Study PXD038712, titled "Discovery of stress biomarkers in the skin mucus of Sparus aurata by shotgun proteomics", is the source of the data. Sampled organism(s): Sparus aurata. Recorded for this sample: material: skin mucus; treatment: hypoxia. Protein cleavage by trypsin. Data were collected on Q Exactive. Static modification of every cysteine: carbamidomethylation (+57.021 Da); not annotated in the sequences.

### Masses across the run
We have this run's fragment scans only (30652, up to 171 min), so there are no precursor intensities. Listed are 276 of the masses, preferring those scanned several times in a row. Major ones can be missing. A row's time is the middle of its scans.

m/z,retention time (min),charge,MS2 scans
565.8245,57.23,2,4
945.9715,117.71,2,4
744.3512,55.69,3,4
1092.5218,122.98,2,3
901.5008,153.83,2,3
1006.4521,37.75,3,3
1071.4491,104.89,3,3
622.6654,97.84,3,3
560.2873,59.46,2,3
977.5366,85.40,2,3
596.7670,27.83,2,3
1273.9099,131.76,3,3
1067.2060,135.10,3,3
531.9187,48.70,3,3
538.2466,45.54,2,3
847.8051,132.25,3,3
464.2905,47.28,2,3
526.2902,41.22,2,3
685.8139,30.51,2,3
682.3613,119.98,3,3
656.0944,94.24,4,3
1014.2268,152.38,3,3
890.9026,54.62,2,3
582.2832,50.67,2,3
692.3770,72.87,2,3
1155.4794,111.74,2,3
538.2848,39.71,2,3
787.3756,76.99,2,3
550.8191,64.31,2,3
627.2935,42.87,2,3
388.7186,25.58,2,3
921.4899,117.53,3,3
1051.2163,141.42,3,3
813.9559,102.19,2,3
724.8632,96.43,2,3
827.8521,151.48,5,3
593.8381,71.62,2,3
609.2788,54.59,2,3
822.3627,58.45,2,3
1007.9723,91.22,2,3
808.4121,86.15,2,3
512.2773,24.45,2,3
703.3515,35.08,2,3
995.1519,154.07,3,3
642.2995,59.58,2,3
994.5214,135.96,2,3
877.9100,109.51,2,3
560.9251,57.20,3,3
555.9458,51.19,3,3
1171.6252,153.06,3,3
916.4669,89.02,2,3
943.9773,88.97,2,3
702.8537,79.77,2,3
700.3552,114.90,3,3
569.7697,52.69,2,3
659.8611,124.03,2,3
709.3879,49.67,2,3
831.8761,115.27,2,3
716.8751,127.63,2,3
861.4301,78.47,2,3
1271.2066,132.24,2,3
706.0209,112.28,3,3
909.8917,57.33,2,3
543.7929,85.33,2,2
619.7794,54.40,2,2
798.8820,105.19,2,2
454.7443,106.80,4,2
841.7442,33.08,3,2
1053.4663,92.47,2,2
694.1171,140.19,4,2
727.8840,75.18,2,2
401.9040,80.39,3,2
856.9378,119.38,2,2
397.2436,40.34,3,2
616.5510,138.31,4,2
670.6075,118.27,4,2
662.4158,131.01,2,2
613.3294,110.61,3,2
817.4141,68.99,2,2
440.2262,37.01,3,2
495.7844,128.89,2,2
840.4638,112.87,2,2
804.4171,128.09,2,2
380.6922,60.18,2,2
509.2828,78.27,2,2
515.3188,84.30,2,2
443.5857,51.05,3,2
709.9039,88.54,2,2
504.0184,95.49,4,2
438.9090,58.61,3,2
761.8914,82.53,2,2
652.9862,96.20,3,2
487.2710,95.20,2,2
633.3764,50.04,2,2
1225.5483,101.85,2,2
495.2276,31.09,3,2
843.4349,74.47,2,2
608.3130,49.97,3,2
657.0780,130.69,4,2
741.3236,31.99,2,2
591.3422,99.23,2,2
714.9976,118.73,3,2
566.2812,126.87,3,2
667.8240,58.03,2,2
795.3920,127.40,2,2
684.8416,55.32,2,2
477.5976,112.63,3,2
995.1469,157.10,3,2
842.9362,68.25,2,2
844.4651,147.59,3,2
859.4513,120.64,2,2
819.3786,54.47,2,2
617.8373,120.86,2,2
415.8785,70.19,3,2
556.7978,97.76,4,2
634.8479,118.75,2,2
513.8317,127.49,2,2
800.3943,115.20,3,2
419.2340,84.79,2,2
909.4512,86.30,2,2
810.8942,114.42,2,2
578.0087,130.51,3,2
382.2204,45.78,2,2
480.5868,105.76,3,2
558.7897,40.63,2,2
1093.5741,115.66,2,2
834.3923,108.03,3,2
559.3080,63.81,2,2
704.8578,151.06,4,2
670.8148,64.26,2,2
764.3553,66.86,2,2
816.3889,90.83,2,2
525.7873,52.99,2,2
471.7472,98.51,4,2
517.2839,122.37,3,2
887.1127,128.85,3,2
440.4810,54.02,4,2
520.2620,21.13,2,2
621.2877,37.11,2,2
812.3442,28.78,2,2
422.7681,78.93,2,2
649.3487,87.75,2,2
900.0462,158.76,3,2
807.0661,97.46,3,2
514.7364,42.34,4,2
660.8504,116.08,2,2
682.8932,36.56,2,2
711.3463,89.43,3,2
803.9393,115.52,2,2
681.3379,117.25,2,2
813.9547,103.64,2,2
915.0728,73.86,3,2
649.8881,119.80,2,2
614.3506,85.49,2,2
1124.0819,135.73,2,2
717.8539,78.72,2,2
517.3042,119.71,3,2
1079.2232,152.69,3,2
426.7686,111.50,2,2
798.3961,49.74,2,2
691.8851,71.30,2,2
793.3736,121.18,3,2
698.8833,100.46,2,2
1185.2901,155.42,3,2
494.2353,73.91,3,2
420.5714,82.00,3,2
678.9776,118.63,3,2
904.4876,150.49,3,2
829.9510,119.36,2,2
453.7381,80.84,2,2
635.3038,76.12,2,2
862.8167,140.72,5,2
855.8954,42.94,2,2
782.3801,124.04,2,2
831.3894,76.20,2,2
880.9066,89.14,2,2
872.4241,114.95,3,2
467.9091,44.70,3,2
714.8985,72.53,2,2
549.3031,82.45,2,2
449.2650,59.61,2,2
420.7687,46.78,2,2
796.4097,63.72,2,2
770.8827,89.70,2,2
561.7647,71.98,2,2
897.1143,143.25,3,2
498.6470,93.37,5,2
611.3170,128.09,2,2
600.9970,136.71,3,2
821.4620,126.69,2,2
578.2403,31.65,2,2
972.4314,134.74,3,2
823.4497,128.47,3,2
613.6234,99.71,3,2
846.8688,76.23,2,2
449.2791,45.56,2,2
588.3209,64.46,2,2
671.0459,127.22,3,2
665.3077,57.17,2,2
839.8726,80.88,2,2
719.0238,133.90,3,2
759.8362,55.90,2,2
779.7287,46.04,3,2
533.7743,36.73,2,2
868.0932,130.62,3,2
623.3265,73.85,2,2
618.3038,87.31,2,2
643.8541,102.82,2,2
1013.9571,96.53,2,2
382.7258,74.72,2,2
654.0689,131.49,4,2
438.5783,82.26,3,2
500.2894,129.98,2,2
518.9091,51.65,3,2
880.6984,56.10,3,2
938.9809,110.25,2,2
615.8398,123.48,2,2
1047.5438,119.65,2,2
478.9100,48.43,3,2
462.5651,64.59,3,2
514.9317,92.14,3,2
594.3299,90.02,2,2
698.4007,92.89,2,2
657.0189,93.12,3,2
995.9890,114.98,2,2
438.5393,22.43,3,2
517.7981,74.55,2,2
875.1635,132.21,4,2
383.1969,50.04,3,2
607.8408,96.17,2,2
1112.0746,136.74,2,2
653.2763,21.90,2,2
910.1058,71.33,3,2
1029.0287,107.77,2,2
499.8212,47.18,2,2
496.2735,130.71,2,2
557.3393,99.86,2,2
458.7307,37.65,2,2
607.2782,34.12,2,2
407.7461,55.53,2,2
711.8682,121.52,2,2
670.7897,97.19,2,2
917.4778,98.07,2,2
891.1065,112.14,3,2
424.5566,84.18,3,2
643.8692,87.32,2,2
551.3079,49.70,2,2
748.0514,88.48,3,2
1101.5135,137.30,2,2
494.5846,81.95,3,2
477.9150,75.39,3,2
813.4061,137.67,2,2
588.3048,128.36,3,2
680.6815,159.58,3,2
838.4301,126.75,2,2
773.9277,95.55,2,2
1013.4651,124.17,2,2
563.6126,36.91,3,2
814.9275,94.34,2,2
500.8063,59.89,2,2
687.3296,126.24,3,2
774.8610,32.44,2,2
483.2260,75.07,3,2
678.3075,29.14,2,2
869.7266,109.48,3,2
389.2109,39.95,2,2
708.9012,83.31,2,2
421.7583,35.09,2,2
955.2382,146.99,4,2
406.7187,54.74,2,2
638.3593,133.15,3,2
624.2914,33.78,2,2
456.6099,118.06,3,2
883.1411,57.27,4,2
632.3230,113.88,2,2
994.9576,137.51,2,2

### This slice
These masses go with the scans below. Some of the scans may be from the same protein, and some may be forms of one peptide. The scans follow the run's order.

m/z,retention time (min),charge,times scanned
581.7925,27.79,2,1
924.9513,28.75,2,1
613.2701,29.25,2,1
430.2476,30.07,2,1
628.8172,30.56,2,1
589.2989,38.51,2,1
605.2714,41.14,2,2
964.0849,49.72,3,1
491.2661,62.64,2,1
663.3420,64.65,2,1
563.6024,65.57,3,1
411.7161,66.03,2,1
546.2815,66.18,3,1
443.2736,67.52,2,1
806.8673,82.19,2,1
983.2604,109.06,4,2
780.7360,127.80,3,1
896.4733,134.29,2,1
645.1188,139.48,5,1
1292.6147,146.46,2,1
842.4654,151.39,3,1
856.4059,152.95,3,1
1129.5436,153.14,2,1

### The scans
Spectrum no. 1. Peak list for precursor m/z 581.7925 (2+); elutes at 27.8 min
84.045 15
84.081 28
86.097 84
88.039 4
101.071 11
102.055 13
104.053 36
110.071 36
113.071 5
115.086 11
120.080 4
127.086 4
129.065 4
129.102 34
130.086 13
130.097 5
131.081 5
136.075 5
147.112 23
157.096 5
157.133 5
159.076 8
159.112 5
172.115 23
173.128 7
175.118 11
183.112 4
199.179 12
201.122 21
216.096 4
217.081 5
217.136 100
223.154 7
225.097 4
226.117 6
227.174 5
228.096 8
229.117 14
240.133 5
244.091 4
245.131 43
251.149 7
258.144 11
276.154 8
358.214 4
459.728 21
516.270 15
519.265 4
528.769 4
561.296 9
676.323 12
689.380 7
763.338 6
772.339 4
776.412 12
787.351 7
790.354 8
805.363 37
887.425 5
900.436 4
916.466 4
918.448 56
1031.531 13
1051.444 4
Annotated peaks: 147.112 = y1+ | 276.154 = y2+ | 561.296 = y4+ | 676.323 = y5+ | 805.363 = y6+ | 918.448 = y7+ | 459.728 = y7++ | 1031.531 = y8+ | 516.270 = y8++ | 245.131 = b2+ | 358.214 = b3+ | 887.425 = b7+ | 129.102 = y1-H2O+ | 130.086 = y1-NH3+ | 258.144 = y2-H2O+ | 787.351 = y6-H2O+ | 900.436 = y7-H2O+ | 217.136 = a2+ | 199.179 = internal LI-CO | 227.174 = internal LI | 84.045 = E-H2O immonium | 84.081 = K-NH3 immonium | 86.097 = L/I immonium | 88.039 = D immonium | 102.055 = E immonium | 104.053 = M immonium
Possible identities: {"MLIEDREEK": 0.99}
Source protein: Inter-alpha-trypsin inhibitor heavy chain H3 (ITIH3, A0A671VC43)

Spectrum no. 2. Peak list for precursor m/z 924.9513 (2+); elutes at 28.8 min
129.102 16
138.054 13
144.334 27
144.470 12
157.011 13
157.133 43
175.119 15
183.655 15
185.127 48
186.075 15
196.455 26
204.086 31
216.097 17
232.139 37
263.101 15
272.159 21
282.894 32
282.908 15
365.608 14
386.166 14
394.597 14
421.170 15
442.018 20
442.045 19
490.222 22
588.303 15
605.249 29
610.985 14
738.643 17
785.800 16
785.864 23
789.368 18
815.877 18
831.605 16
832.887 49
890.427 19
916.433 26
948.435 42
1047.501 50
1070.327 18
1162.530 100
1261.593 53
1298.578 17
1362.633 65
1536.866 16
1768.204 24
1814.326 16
Annotated peaks: 175.119 = y1+ | 232.139 = y2+ | 490.222 = y4+ | 605.249 = y5+ | 948.435 = y8+ | 1047.501 = y9+ | 1162.530 = y10+ | 1261.593 = y11+ | 1362.633 = y12+ | 789.368 = y14++ | 832.887 = y15++ | 185.127 = b2+ | 272.159 = b3+ | 588.303 = b6+ | 157.133 = a2+ | 916.433 = p-NH3++ | 216.097 = internal SQ
Possible identities: {"AISSQTVDVNTKDEEGR": 0.99}
Source protein: Acyl-CoA-binding domain-containing protein 6 (ACBD6, A0A671YL27)

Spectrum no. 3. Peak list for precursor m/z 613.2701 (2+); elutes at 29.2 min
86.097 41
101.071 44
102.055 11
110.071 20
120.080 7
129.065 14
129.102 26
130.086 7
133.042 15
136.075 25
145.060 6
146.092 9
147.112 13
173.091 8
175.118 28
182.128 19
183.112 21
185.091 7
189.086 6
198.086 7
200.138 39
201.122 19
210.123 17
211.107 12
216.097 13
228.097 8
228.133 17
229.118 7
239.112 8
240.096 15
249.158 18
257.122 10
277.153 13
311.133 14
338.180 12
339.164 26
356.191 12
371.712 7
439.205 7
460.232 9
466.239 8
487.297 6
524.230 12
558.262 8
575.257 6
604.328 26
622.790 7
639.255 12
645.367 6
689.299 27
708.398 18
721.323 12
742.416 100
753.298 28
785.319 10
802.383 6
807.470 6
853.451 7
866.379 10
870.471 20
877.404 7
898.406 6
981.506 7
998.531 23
Annotated peaks: 175.118 = y1+ | 524.230 = y4+ | 639.255 = y5+ | 753.298 = y6+ | 866.379 = y7+ | 145.060 = b2+ | 460.232 = y4-CH4SO+ | 575.257 = y5-CH4SO+ | 689.299 = y6-CH4SO+ | 802.383 = y7-CH4SO+ | 228.097 = b3-H2O+ | 86.097 = L/I immonium
Possible identities: {"GSTNINDAM(ox)MR": 0.50, "GSTNINDAMM(ox)R": 0.50}
Source protein: Inter-alpha-trypsin inhibitor heavy chain H3 (ITIH3, A0A671VC43)
Probable second peptide in the scan: QVQQPSAAQLR (2+), giving 228.133 = b2+ | 356.191 = b3+ | 487.297 = y4+ | 645.367 = y6+ | 742.416 = y7+ | 870.471 = y8+ | 998.531 = y9+

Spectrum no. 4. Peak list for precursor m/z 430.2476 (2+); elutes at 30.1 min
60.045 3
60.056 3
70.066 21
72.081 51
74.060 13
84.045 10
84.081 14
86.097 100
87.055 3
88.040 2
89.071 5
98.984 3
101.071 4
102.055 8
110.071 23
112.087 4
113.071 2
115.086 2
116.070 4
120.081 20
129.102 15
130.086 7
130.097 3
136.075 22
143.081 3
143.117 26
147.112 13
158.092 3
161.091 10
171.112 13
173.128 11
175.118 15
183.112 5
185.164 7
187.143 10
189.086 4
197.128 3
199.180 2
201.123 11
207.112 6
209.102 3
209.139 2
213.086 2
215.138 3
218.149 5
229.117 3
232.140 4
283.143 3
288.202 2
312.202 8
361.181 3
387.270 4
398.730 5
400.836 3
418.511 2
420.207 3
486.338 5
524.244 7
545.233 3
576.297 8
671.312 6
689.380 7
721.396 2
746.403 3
Annotated peaks: 147.112 = y1+ | 218.149 = y2+ | 420.207 = y4+ | 576.297 = y6+ | 689.380 = y7+ | 171.112 = b2+ | 129.102 = y1-H2O+ | 130.086 = y1-NH3+ | 201.123 = y2-NH3+ | 143.117 = a2+ | 60.045 = S immonium | 72.081 = V immonium | 84.081 = K-NH3 immonium | 86.097 = L/I immonium | 88.040 = D immonium
Possible identities: {"AVLGVSDAK": 0.99}
Source protein: Nucleolar protein 56 (NOP56, A0A671U415)

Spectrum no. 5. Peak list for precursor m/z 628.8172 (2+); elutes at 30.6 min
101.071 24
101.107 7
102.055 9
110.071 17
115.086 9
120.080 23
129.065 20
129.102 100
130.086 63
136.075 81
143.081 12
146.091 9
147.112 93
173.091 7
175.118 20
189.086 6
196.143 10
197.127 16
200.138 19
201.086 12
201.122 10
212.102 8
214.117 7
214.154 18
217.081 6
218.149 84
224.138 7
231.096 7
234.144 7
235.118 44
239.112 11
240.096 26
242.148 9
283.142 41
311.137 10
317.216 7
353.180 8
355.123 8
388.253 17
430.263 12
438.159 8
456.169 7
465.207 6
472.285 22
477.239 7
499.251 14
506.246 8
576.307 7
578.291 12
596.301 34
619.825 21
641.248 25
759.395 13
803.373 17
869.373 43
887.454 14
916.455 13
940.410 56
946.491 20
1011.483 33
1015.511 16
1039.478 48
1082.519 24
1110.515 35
Annotated peaks: 147.112 = y1+ | 218.149 = y2+ | 317.216 = y3+ | 388.253 = y4+ | 946.491 = y9+ | 311.137 = b2+ | 869.373 = b7+ | 940.410 = b8+ | 1039.478 = b9+ | 1110.515 = b10+ | 129.102 = y1-H2O+ | 130.086 = y1-NH3+ | 200.138 = y2-H2O+ | 201.122 = y2-NH3+ | 283.142 = a2+ | 1011.483 = a9+ | 1082.519 = a10+ | 231.096 = internal TE | 242.148 = internal AVA | 101.107 = K immonium | 102.055 = E immonium | 120.080 = F immonium | 136.075 = Y immonium
Possible identities: {"YFTERGDAVAK": 0.99}
Source protein: Proteasome activator subunit 2 (PSME2, A0A671YD76)

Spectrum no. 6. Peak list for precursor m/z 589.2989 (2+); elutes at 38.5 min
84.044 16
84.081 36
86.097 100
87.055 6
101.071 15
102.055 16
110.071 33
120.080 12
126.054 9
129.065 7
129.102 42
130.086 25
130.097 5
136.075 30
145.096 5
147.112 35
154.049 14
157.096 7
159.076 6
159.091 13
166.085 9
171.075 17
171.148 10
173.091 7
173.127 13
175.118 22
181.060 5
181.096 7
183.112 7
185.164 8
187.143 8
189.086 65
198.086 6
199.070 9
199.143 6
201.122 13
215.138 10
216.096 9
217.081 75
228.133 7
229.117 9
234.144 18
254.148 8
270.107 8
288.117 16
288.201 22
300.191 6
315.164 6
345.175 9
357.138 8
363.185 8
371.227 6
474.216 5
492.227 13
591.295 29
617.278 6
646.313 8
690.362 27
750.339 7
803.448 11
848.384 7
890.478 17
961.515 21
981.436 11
Annotated peaks: 147.112 = y1+ | 234.144 = y2+ | 363.185 = y3+ | 492.227 = y4+ | 591.295 = y5+ | 690.362 = y6+ | 803.448 = y7+ | 890.478 = y8+ | 961.515 = y9+ | 217.081 = b2+ | 288.117 = b3+ | 129.102 = y1-H2O+ | 130.086 = y1-NH3+ | 345.175 = y3-H2O+ | 474.216 = y4-H2O+ | 199.070 = b2-H2O+ | 270.107 = b3-H2O+ | 357.138 = b4-H2O+ | 189.086 = a2+ | 159.076 = internal AS | 171.148 = internal VV-CO | 173.127 = internal SL-CO | 183.112 = internal SL-H2O | 199.143 = internal VV | 201.122 = internal SL | 229.117 = internal VE | 300.191 = internal SLV | 371.227 = internal ASLV | 84.044 = E-H2O immonium | 84.081 = K-NH3 immonium | 86.097 = L/I immonium | 102.055 = E immonium
Possible identities: {"SEASLVVEESK": 0.99}
Source protein: RING-type E3 ubiquitin transferase (trim25, A0A671TF56)

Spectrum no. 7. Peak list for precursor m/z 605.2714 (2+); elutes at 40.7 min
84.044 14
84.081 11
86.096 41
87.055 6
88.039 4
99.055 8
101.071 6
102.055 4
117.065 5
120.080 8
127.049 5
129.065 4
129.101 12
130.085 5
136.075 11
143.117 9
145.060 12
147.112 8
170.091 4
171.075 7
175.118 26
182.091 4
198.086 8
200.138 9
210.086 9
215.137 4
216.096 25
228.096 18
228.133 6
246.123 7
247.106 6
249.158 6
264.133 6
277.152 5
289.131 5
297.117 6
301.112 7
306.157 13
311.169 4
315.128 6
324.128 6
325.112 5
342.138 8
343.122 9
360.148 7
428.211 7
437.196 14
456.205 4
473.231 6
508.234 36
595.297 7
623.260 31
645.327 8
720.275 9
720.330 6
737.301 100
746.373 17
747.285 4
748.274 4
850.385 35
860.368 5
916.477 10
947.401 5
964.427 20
Annotated peaks: 175.118 = y1+ | 306.157 = y2+ | 437.196 = y3+ | 508.234 = y4+ | 623.260 = y5+ | 737.301 = y6+ | 850.385 = y7+ | 964.427 = y8+ | 145.060 = b2+ | 360.148 = b4+ | 473.231 = b5+ | 289.131 = y2-NH3+ | 720.275 = y6-NH3+ | 947.401 = y8-NH3+ | 127.049 = b2-H2O+ | 228.096 = b3-H2O+ | 342.138 = b4-H2O+ | 343.122 = b4-NH3+ | 456.205 = b5-NH3+ | 117.065 = a2+ | 198.086 = internal TN-H2O | 200.138 = internal NI-CO | 216.096 = internal TN | 228.133 = internal NI | 301.112 = internal NDA | 86.096 = L/I immonium | 87.055 = N immonium | 88.039 = D immonium
Possible identities: {"GSTNINDAMMR": 0.99}
Source protein: Inter-alpha-trypsin inhibitor heavy chain H3 (ITIH3, A0A671VC43)

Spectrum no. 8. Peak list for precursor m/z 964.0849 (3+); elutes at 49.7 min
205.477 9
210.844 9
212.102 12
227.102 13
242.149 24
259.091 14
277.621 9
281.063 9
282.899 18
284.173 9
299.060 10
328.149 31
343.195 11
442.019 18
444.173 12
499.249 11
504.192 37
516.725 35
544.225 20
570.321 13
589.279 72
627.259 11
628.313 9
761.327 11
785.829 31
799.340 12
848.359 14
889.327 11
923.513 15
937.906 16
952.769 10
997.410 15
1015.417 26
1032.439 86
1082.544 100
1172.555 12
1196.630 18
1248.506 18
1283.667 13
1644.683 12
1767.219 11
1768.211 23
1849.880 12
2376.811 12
Annotated peaks: 589.279 = y5+ | 761.327 = y7+ | 848.359 = y8+ | 1032.439 = y10+ | 516.725 = y10++ | 1248.506 = y12+ | 937.906 = y18++ | 544.225 = b5+ | 1015.417 = b10+ | 997.410 = b10-H2O+ | 328.149 = internal PET | 444.173 = internal PSSGD | 499.249 = internal PISNS | 627.259 = internal PETPSD
Possible identities: {"SEPETPSDTAPISNSQSEPSSGDPETDK with an M+1 precursor": 0.90}
Source protein: Eukaryotic translation initiation factor 2A (EIF2A, A0A671TG11)

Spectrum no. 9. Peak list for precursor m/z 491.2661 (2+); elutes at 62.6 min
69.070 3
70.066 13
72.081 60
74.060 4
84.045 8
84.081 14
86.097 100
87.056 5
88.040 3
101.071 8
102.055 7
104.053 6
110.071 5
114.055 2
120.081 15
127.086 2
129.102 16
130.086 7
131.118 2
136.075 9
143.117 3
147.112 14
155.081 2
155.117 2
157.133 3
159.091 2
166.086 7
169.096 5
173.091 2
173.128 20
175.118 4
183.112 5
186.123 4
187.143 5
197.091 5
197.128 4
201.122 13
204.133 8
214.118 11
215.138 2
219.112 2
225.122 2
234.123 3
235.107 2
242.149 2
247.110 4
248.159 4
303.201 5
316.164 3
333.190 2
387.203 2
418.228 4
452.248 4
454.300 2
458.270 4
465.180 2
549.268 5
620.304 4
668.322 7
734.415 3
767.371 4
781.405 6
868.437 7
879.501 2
Annotated peaks: 147.112 = y1+ | 248.159 = y2+ | 452.248 = y4+ | 668.322 = y6+ | 781.405 = y7+ | 868.437 = y8+ | 201.122 = b2+ | 129.102 = y1-H2O+ | 130.086 = y1-NH3+ | 183.112 = b2-H2O+ | 173.128 = a2+ | 74.060 = T immonium | 84.045 = E-H2O immonium | 84.081 = K-NH3 immonium | 86.097 = L/I immonium | 102.055 = E immonium | 120.081 = F immonium
Possible identities: {"ISLSEGFTK": 0.99}
Source protein: RING-type E3 ubiquitin transferase (trim25, A0A671TF56)
Probable second peptide in the scan: VNFAMDVGK (2+), giving 204.133 = y2+ | 214.118 = b2+ | 303.201 = y3+ | 418.228 = y4+ | 549.268 = y5+ | 620.304 = y6+ | 767.371 = y7+

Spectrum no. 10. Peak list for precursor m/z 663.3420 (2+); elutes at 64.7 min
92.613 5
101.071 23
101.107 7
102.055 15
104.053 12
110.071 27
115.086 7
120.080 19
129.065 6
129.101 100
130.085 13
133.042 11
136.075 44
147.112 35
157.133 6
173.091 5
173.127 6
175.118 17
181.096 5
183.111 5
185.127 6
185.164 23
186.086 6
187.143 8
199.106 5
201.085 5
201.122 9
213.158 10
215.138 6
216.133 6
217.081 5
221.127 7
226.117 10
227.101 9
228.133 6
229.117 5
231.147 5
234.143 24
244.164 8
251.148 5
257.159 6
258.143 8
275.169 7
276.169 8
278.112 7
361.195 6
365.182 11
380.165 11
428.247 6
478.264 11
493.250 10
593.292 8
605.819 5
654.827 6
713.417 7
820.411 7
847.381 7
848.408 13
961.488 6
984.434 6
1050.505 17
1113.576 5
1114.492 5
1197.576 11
Annotated peaks: 147.112 = y1+ | 234.143 = y2+ | 365.182 = y3+ | 478.264 = y4+ | 593.292 = y5+ | 820.411 = y7+ | 1050.505 = y9+ | 1197.576 = y10+ | 276.169 = b2+ | 848.408 = b7+ | 961.488 = b8+ | 129.101 = y1-H2O+ | 130.085 = y1-NH3+ | 216.133 = y2-H2O+ | 101.107 = a1+ | 654.827 = p-NH3++ | 102.055 = E immonium | 104.053 = M immonium | 120.080 = F immonium
Possible identities: {"KFTENIDIMSK": 0.99}
Source protein: RING-type E3 ubiquitin transferase (trim25, A0A671TF56)

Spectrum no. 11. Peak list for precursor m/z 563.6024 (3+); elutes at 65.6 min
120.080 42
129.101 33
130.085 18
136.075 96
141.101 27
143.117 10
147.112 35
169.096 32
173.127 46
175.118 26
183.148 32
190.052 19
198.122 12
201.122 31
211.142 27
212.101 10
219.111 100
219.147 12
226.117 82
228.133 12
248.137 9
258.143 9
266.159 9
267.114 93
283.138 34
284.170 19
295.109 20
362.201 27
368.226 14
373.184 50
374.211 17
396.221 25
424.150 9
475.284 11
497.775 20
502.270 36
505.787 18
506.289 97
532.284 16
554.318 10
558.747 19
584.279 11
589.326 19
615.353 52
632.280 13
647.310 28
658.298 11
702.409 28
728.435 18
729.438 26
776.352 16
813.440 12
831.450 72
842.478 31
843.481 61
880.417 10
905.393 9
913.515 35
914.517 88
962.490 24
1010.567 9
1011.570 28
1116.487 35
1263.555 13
Annotated peaks: 147.112 = y1+ | 284.170 = y2+ | 532.284 = y4+ | 647.310 = y5+ | 776.352 = y6+ | 905.393 = y7+ | 1116.487 = y9+ | 558.747 = y9++ | 1263.555 = y10+ | 632.280 = y10++ | 201.122 = b2+ | 129.101 = y1-H2O+ | 130.085 = y1-NH3+ | 266.159 = y2-H2O+ | 173.127 = a2+ | 120.080 = F immonium
Possible identities: {"LSPQFPNEEDTFHK": 0.99}
Source protein: Translation initiation factor eIF2B subunit beta (EIF2B2, A0A671UZA7)

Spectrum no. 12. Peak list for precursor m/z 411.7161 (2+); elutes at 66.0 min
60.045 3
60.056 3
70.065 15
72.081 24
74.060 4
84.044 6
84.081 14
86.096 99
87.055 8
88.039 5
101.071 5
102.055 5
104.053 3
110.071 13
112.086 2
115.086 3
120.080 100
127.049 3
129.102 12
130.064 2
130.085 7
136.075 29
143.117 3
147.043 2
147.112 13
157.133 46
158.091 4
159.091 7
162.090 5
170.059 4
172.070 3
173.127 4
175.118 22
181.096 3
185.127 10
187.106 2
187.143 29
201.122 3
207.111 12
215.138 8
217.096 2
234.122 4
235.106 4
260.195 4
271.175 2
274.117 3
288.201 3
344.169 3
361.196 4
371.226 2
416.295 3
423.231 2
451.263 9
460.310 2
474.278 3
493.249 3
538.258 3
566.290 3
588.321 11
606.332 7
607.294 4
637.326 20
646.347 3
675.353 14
Annotated peaks: 175.118 = y1+ | 588.321 = y5+ | 235.106 = b2+ | 158.091 = y1-NH3+ | 217.096 = b2-H2O+ | 60.045 = a1+ | 207.111 = a2+ | 84.044 = E-H2O immonium | 102.055 = E immonium | 112.086 = R-NH3 immonium | 120.080 = F immonium
Possible identities: {"SFREAGR": 0.25}
Source protein: CD248 molecule, endosialin b (cd248, A0A671VIX3), if the peptide is right

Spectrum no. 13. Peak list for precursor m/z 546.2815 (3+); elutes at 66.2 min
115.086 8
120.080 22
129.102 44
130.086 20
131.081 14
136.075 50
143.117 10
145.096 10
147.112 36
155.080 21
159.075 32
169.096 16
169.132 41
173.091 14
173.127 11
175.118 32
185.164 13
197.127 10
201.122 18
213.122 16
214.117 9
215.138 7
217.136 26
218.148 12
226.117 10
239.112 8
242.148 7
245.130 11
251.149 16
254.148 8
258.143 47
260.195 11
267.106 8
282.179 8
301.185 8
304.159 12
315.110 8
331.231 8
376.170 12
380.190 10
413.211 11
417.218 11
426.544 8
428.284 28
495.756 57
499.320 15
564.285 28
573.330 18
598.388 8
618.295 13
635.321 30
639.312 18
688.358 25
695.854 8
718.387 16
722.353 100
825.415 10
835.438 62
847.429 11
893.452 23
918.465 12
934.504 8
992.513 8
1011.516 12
Annotated peaks: 147.112 = y1+ | 260.195 = y2+ | 331.231 = y3+ | 428.284 = y4+ | 499.320 = y5+ | 598.388 = y6+ | 239.112 = b2+ | 376.170 = b3+ | 245.130 = b4++ | 618.295 = b5+ | 129.102 = y1-H2O+ | 130.086 = y1-NH3+ | 136.075 = Y immonium
Possible identities: {"THHLEYEEVAPALK": 0.99}
Source protein: Zgc:85932 (zgc:85932, A0A671WES0)
Probable second peptide in the scan: SAVLSAFANGR (2+), giving 159.075 = b2+ | 175.118 = y1+ | 258.143 = b3+ | 417.218 = y4+ | 564.285 = y5+ | 635.321 = y6+ | 722.353 = y7+ | 835.438 = y8+ | 918.465 = b10+ | 934.504 = y9+

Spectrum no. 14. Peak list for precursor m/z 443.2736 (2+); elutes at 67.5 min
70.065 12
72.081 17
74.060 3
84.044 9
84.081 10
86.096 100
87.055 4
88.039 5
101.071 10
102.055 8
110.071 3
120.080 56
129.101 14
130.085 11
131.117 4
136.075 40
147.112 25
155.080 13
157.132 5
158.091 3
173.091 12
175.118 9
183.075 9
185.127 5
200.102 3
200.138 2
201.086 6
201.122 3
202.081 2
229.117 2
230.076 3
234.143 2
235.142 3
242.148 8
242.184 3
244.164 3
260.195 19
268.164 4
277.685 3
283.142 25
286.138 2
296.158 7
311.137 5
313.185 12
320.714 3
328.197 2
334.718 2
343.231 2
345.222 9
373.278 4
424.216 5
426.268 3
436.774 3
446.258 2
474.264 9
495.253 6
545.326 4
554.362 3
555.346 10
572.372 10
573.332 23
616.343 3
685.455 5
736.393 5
Annotated peaks: 147.112 = y1+ | 260.195 = y2+ | 373.278 = y3+ | 572.372 = y5+ | 685.455 = y6+ | 343.231 = y6++ | 201.086 = b2+ | 129.101 = y1-H2O+ | 130.085 = y1-NH3+ | 242.184 = y2-H2O+ | 555.346 = y5-NH3+ | 334.718 = y6-NH3++ | 183.075 = b2-H2O+ | 296.158 = b3-H2O+ | 424.216 = b4-H2O+ | 495.253 = b5-H2O+ | 102.055 = a1+ | 173.091 = a2+ | 313.185 = internal ALQ | 426.268 = internal LQAI | 84.044 = E-H2O immonium | 84.081 = K-NH3 immonium | 86.096 = L/I immonium | 101.071 = Q immonium
Possible identities: {"EALQAILK": 0.99}
Source protein: Inter-alpha-trypsin inhibitor heavy chain H3 (ITIH3, A0A671VC43)
Probable second peptide in the scan: FYVEGLR (2+), giving 175.118 = y1+ | 311.137 = b2+ | 345.222 = y3+ | 474.264 = y4+ | 573.332 = y5+ | 736.393 = y6+

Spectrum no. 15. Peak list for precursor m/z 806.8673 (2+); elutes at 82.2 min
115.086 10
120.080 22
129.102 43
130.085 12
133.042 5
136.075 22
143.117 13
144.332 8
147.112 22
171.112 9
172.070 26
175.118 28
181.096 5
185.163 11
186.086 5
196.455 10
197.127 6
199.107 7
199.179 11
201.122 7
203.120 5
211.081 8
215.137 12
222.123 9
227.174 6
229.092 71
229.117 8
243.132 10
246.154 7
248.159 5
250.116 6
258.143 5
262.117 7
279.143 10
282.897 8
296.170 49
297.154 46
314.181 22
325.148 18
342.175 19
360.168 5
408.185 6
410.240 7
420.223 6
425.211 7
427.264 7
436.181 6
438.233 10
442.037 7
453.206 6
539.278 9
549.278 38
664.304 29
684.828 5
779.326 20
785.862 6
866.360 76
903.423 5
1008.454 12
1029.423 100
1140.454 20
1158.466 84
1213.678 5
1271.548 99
Annotated peaks: 175.118 = y1+ | 246.154 = y2+ | 549.278 = y5+ | 664.304 = y6+ | 779.326 = y7+ | 866.360 = y8+ | 1029.423 = y9+ | 1158.466 = y10+ | 1271.548 = y11+ | 172.070 = b2+ | 229.092 = b3+ | 342.175 = b4+ | 360.168 = y3-NH3+ | 1140.454 = y10-H2O+ | 211.081 = b3-H2O+ | 325.148 = b4-NH3+ | 438.233 = b5-NH3+ | 314.181 = a4+ | 143.117 = internal GI-CO | 171.112 = internal GI | 199.179 = internal IL-CO | 215.137 = internal LE-CO | 227.174 = internal IL | 243.132 = internal LE | 136.075 = Y immonium
Possible identities: {"GNGILEYSDDTAMAR": 0.99}
Source protein: ADP-ribosylhydrolase ARH3 (ADPRS, A0A671XLQ6)

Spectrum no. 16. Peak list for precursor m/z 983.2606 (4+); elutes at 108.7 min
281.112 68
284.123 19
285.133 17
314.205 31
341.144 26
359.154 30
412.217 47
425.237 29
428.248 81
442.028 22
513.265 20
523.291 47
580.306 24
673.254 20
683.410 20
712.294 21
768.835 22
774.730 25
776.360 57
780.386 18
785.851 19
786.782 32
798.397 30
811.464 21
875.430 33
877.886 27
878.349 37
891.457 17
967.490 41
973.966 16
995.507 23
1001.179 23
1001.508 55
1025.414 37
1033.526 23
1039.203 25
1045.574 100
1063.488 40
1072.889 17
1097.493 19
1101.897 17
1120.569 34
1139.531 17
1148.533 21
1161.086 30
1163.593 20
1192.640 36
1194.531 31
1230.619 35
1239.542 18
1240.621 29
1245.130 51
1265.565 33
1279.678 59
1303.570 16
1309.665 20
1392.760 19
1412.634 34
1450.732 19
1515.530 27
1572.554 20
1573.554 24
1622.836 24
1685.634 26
Annotated peaks: 428.248 = y4+ | 683.410 = y7+ | 811.464 = y8+ | 1045.574 = y10+ | 523.291 = y10++ | 1192.640 = y11+ | 1279.678 = y12+ | 1392.760 = y13+ | 1622.836 = y15+ | 1161.086 = y22++ | 1245.130 = y24++ | 1450.732 = y28++ | 967.490 = y28+++ | 1001.179 = y29+++ | 1120.569 = y33+++ | 314.205 = b3+ | 425.237 = b4-H2O+ | 798.397 = b8-H2O+ | 284.123 = internal PAD | 341.144 = internal PQD | 359.154 = internal TEQ | 412.217 = internal PADK | 580.306 = internal PADKPA | 1001.508 = y29+++ isotope
Possible identities: {"VLTEQGSTITPADKPAPQDISSATELSFPHQAALPSPK": 0.90}
Source protein: Zgc:85932 (zgc:85932, A0A671WES0)

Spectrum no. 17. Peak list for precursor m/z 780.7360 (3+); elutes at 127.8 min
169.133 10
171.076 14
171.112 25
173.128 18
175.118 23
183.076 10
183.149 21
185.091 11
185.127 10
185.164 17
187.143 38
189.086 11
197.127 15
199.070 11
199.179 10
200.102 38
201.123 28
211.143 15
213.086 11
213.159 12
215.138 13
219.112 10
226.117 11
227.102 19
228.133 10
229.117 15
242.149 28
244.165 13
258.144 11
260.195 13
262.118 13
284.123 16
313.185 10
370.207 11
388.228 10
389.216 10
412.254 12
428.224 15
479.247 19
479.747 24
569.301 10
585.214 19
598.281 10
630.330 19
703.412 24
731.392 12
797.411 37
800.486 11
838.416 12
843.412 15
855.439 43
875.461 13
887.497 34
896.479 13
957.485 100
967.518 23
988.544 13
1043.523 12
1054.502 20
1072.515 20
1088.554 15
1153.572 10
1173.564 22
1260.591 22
Annotated peaks: 260.195 = y2+ | 187.143 = y3++ | 731.392 = y6+ | 957.485 = y8+ | 479.247 = y8++ | 1072.515 = y9+ | 1173.564 = y10+ | 1260.591 = y11+ | 200.102 = b2+ | 313.185 = b3+ | 569.301 = b5+ | 797.411 = b7+ | 896.479 = b8+ | 967.518 = b9+ | 843.412 = y7-NH3+ | 1054.502 = y9-H2O+ | 183.076 = b2-NH3+ | 370.207 = internal QLQ | 585.214 = internal PENED
Possible identities: {"AQLQQVEVALSTDPENEDLLK": 0.99}
Source protein: Survival of motor neuron-related-splicing factor 30 (SMNDC1, A0A671UZZ2)

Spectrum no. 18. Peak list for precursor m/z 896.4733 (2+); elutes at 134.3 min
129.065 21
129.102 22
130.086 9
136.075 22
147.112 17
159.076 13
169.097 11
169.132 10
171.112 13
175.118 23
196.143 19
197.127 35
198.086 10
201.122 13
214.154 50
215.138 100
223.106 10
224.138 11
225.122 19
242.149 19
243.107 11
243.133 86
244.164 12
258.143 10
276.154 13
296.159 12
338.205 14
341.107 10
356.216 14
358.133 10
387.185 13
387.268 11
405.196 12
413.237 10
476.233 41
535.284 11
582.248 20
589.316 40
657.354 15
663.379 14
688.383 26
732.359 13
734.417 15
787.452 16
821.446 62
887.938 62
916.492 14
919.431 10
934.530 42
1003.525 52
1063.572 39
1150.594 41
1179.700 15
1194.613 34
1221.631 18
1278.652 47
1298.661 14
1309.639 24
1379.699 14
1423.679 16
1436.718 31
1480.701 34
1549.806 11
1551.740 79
Annotated peaks: 147.112 = y1+ | 276.154 = y2+ | 405.196 = y3+ | 476.233 = y4+ | 589.316 = y5+ | 688.383 = y6+ | 787.452 = y7+ | 916.492 = y8+ | 1003.525 = y9+ | 1150.594 = y10+ | 1221.631 = y11+ | 1278.652 = y12+ | 1379.699 = y13+ | 1436.718 = y14+ | 1549.806 = y15+ | 243.133 = b2+ | 356.216 = b3+ | 413.237 = b4+ | 129.102 = y1-H2O+ | 130.086 = y1-NH3+ | 258.143 = y2-H2O+ | 387.185 = y3-H2O+ | 225.122 = b2-H2O+ | 338.205 = b3-H2O+ | 215.138 = a2+ | 129.065 = internal GA | 159.076 = internal GT | 171.112 = internal LG
Possible identities: {"EILGTGAFSEVVLAEEK": 0.99}
Source protein: Calcium/calmodulin dependent protein kinase I (CAMK1, A0A671W058)
Probable second peptide in the scan: QIAGNDMEISAFELVR (2+), giving 175.118 = y1+ | 242.149 = b2+ | 387.268 = y3+ | 663.379 = y5+ | 734.417 = y6+ | 821.446 = y7+ | 934.530 = y8+ | 1063.572 = y9+ | 1194.613 = y10+ | 1309.639 = y11+ | 1423.679 = y12+ | 1480.701 = y13+ | 1551.740 = y14+

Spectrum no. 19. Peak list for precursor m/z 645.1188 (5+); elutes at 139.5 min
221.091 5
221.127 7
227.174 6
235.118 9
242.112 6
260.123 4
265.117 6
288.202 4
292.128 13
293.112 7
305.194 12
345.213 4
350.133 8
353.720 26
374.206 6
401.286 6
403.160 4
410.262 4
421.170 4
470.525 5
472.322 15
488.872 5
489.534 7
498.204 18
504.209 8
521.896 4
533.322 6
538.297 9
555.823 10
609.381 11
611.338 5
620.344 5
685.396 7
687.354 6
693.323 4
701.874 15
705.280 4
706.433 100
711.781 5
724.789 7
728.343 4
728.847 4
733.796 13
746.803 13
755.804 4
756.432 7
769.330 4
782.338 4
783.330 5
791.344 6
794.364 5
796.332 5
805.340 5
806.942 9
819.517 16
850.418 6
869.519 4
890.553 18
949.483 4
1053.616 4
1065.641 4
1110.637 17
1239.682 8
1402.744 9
Annotated peaks: none
Possible identities: not identified

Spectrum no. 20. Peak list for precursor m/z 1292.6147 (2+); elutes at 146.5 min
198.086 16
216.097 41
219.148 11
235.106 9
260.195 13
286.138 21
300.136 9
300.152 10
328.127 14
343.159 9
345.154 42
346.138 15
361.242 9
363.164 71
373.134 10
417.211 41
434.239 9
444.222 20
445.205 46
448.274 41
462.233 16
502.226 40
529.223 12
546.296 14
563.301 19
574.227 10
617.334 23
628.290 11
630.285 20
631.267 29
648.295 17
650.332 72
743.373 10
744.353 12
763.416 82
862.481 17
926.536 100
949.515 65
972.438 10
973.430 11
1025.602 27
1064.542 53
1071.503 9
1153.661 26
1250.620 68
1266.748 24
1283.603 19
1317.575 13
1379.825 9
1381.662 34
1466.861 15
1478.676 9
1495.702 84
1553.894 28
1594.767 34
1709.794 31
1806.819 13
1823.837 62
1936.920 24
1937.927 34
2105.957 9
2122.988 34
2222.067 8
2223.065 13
Annotated peaks: 260.195 = y2+ | 361.242 = y3+ | 448.274 = y4+ | 563.301 = y5+ | 650.332 = y6+ | 763.416 = y7+ | 862.481 = y8+ | 949.515 = y9+ | 1064.542 = y10+ | 1250.620 = y11+ | 1381.662 = y12+ | 1495.702 = y13+ | 1594.767 = y14+ | 1709.794 = y15+ | 1823.837 = y16+ | 1936.920 = y17+ | 2122.988 = y19+ | 2222.067 = y20+ | 216.097 = b2+ | 363.164 = b3+ | 462.233 = b4+ | 648.295 = b6+ | 1478.676 = y13-NH3+ | 1806.819 = y16-NH3+ | 2105.957 = y19-NH3+ | 198.086 = b2-H2O+ | 345.154 = b3-H2O+ | 346.138 = b3-NH3+ | 444.222 = b4-H2O+ | 445.205 = b4-NH3+ | 502.226 = b5-NH3+ | 630.285 = b6-H2O+ | 631.267 = b6-NH3+ | 743.373 = b7-H2O+ | 744.353 = b7-NH3+ | 972.438 = b9-H2O+ | 973.430 = b9-NH3+ | 1071.503 = b10-H2O+ | 1317.575 = b12-NH3+ | 434.239 = a4+ | 1283.603 = p-H2O++ | 235.106 = internal SF | 286.138 = internal VGE | 300.152 = internal GEI | 343.159 = internal IND | 1937.927 = y17+ isotope | 2223.065 = y20+ isotope
Possible identities: {"QSFVGEINDVNMWDSVLSDSTIK": 0.99}
Source protein: Pentraxin family member (LOC115576426, A0A671X312)

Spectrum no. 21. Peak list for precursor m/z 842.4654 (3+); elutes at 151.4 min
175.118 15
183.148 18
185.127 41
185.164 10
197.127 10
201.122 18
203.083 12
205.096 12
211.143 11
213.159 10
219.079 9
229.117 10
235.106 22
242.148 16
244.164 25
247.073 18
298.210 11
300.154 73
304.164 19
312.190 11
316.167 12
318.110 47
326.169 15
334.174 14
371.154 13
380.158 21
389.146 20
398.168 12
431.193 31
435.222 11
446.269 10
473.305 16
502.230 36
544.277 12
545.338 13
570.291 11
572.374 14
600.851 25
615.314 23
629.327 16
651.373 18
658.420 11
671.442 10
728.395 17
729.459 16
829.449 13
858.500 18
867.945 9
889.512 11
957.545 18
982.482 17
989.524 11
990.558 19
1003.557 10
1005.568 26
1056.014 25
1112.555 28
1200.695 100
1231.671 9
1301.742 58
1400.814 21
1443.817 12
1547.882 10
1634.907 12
Annotated peaks: 244.164 = y2+ | 473.305 = y4+ | 572.374 = y5+ | 671.442 = y6+ | 889.512 = y8+ | 990.558 = y9+ | 1200.695 = y11+ | 600.851 = y11++ | 1301.742 = y12+ | 651.373 = y12++ | 1400.814 = y13+ | 1547.882 = y14+ | 1634.907 = y15+ | 185.127 = b2+ | 300.154 = b3+ | 431.193 = b4+ | 502.230 = b5+ | 615.314 = b6+ | 728.395 = b7+ | 183.148 = internal PL-CO | 201.122 = internal VT | 203.083 = internal MA | 211.143 = internal PL | 219.079 = internal SM | 229.117 = internal LD | 235.106 = internal SF | 247.073 = internal DM | 298.210 = internal ALL | 312.190 = internal TPL | 316.167 = internal MAL | 318.110 = internal DMA | 334.174 = internal SFV | 380.158 = internal YSF-H2O | 398.168 = internal YSF | 435.222 = internal SFVT | 629.327 = internal PLTSMV
Possible identities: {"ALDMALLYSFVTPLTSMVVTKPK": 0.99}
Source protein: Inter-alpha-trypsin inhibitor heavy chain H3 (ITIH3, A0A671VC43)

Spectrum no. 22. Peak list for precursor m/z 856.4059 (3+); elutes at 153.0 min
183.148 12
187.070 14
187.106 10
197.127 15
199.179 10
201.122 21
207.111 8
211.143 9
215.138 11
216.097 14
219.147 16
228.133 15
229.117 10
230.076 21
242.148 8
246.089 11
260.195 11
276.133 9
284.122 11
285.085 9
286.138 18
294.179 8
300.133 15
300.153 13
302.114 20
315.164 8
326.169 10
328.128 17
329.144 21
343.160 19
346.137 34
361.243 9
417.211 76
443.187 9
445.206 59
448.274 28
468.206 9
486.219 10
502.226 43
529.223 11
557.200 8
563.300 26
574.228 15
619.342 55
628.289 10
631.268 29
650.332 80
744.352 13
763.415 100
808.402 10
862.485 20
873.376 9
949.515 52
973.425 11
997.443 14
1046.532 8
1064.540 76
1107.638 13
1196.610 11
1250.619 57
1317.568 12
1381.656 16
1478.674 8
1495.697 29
Against scan 20, the neutral mass is about 17.02 Da lighter. Recurring here: scan 20's y6+, y7+, y8+, y9+, y10+, y11+, y12+ and y13+. Moved by the same mass: that scan's b3+ to 346.137, b4+ to 445.206, b6+ to 631.268.
Annotated peaks: 260.195 = y2+ | 361.243 = y3+ | 448.274 = y4+ | 563.300 = y5+ | 650.332 = y6+ | 763.415 = y7+ | 862.485 = y8+ | 949.515 = y9+ | 1064.540 = y10+ | 1250.619 = y11+ | 1381.656 = y12+ | 1495.697 = y13+ | 346.137 = b3+ | 445.206 = b4+ | 502.226 = b5+ | 631.268 = b6+ | 744.352 = b7+ | 973.425 = b9+ | 1317.568 = b12+ | 1046.532 = y10-H2O+ | 1478.674 = y13-NH3+ | 328.128 = b3-H2O+ | 417.211 = a4+ | 187.070 = internal GE | 187.106 = internal SV | 197.127 = internal TI-H2O | 201.122 = internal LS | 215.138 = internal TI | 228.133 = internal IN | 230.076 = internal ND | 246.089 = internal NM | 286.138 = internal VGE | 300.153 = internal GEI | 302.114 = internal WD | 329.144 = internal NDV | 343.160 = internal IND | 443.187 = internal NDVN
Possible identities: {"(pyro)-QSFVGEINDVNMWDSVLSDSTIK": 0.99}
Source protein: Pentraxin family member (LOC115576426, A0A671X312)

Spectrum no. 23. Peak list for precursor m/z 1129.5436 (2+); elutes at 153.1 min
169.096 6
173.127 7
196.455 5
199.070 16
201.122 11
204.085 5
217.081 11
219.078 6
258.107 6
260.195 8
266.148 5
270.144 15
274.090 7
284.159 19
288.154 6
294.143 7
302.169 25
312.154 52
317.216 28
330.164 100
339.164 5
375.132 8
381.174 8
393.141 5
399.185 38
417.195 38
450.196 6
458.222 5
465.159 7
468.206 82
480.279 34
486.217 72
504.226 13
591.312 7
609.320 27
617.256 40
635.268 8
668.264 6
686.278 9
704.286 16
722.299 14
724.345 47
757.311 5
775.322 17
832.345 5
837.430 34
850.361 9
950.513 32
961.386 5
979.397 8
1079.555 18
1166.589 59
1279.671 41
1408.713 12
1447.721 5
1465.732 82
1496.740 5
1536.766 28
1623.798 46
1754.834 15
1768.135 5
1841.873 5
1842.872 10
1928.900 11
Annotated peaks: 260.195 = y2+ | 317.216 = y3+ | 480.279 = y4+ | 609.320 = y5+ | 724.345 = y6+ | 837.430 = y7+ | 950.513 = y8+ | 1079.555 = y9+ | 1166.589 = y10+ | 1279.671 = y11+ | 1408.713 = y12+ | 1465.732 = y13+ | 1536.766 = y14+ | 1623.798 = y15+ | 1754.834 = y16+ | 1841.873 = y17+ | 1928.900 = y18+ | 217.081 = b2+ | 330.164 = b3+ | 417.195 = b4+ | 504.226 = b5+ | 635.268 = b6+ | 722.299 = b7+ | 850.361 = b9+ | 979.397 = b10+ | 591.312 = y5-H2O+ | 1447.721 = y13-H2O+ | 199.070 = b2-H2O+ | 312.154 = b3-H2O+ | 399.185 = b4-H2O+ | 486.217 = b5-H2O+ | 617.256 = b6-H2O+ | 704.286 = b7-H2O+ | 775.322 = b8-H2O+ | 832.345 = b9-H2O+ | 961.386 = b10-H2O+ | 302.169 = a3+ | 173.127 = internal SL-CO | 201.122 = internal SL | 219.078 = internal SM | 258.107 = internal AGE | 270.144 = internal SLS-H2O | 288.154 = internal SLS | 393.141 = internal SSMS | 465.159 = internal DEYG | 1842.872 = y17+ isotope
Possible identities: {"(ac)-SSLSSMSAGELSELLDEYGIK": 0.99}
Source protein: Si:ch211-150o23.2 (LOC115584691, A0A671TPA9)

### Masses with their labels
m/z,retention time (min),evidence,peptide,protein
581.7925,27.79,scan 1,MLIEDREEK,ITIH3
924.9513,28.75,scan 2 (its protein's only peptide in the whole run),AISSQTVDVNTKDEEGR,ACBD6 (rests on one peptide)
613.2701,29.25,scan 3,GSTNINDAM(ox)MR (site uncertain),ITIH3
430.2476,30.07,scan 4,AVLGVSDAK,NOP56
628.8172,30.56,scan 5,YFTERGDAVAK,PSME2
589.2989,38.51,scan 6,SEASLVVEESK,trim25
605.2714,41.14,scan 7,GSTNINDAMMR,ITIH3
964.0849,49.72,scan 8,SEPETPSDTAPISNSQSEPSSGDPETDK with an M+1 precursor,EIF2A
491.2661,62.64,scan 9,ISLSEGFTK,trim25
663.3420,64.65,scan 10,KFTENIDIMSK,trim25
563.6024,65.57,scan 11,LSPQFPNEEDTFHK,EIF2B2
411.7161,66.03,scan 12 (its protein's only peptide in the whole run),SFREAGR (only a guess),"cd248, if the peptide is right (rests on one peptide)"
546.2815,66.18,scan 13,THHLEYEEVAPALK,Zgc:85932 (A0A671WES0)
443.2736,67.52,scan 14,EALQAILK,ITIH3
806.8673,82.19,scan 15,GNGILEYSDDTAMAR,ADPRS
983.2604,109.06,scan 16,VLTEQGSTITPADKPAPQDISSATELSFPHQAALPSPK,Zgc:85932 (A0A671WES0)
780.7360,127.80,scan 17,AQLQQVEVALSTDPENEDLLK,SMNDC1
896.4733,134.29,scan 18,EILGTGAFSEVVLAEEK,CAMK1
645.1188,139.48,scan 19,not assigned,-
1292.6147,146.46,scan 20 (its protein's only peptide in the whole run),QSFVGEINDVNMWDSVLSDSTIK,Pentraxin family member (A0A671X312) (rests on one peptide)
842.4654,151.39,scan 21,ALDMALLYSFVTPLTSMVVTKPK,ITIH3
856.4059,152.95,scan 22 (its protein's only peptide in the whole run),(pyro)-QSFVGEINDVNMWDSVLSDSTIK,Pentraxin family member (A0A671X312) (rests on one peptide)
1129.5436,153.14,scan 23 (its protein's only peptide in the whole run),(ac)-SSLSSMSAGELSELLDEYGIK,Si:ch211-150o23.2 (A0A671TPA9) (rests on one peptide)

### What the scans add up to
- Scans 1, 3, 7, 14 and 21: 4 peptides of Inter-alpha-trypsin inhibitor heavy chain H3 (ITIH3, A0A671VC43). These scans cover residues 319-326, 372-382, 386-394 and 590-612 of its 886 residues.
- Scans 6, 9 and 10: 3 peptides of RING-type E3 ubiquitin transferase (trim25, A0A671TF56). These scans cover residues 84-94, 277-287 and 451-459 of its 612 residues.
- Scans 13 and 16: 2 peptides of Zgc:85932 (zgc:85932, A0A671WES0). These scans cover residues 491-528 and 616-629 of its 698 residues.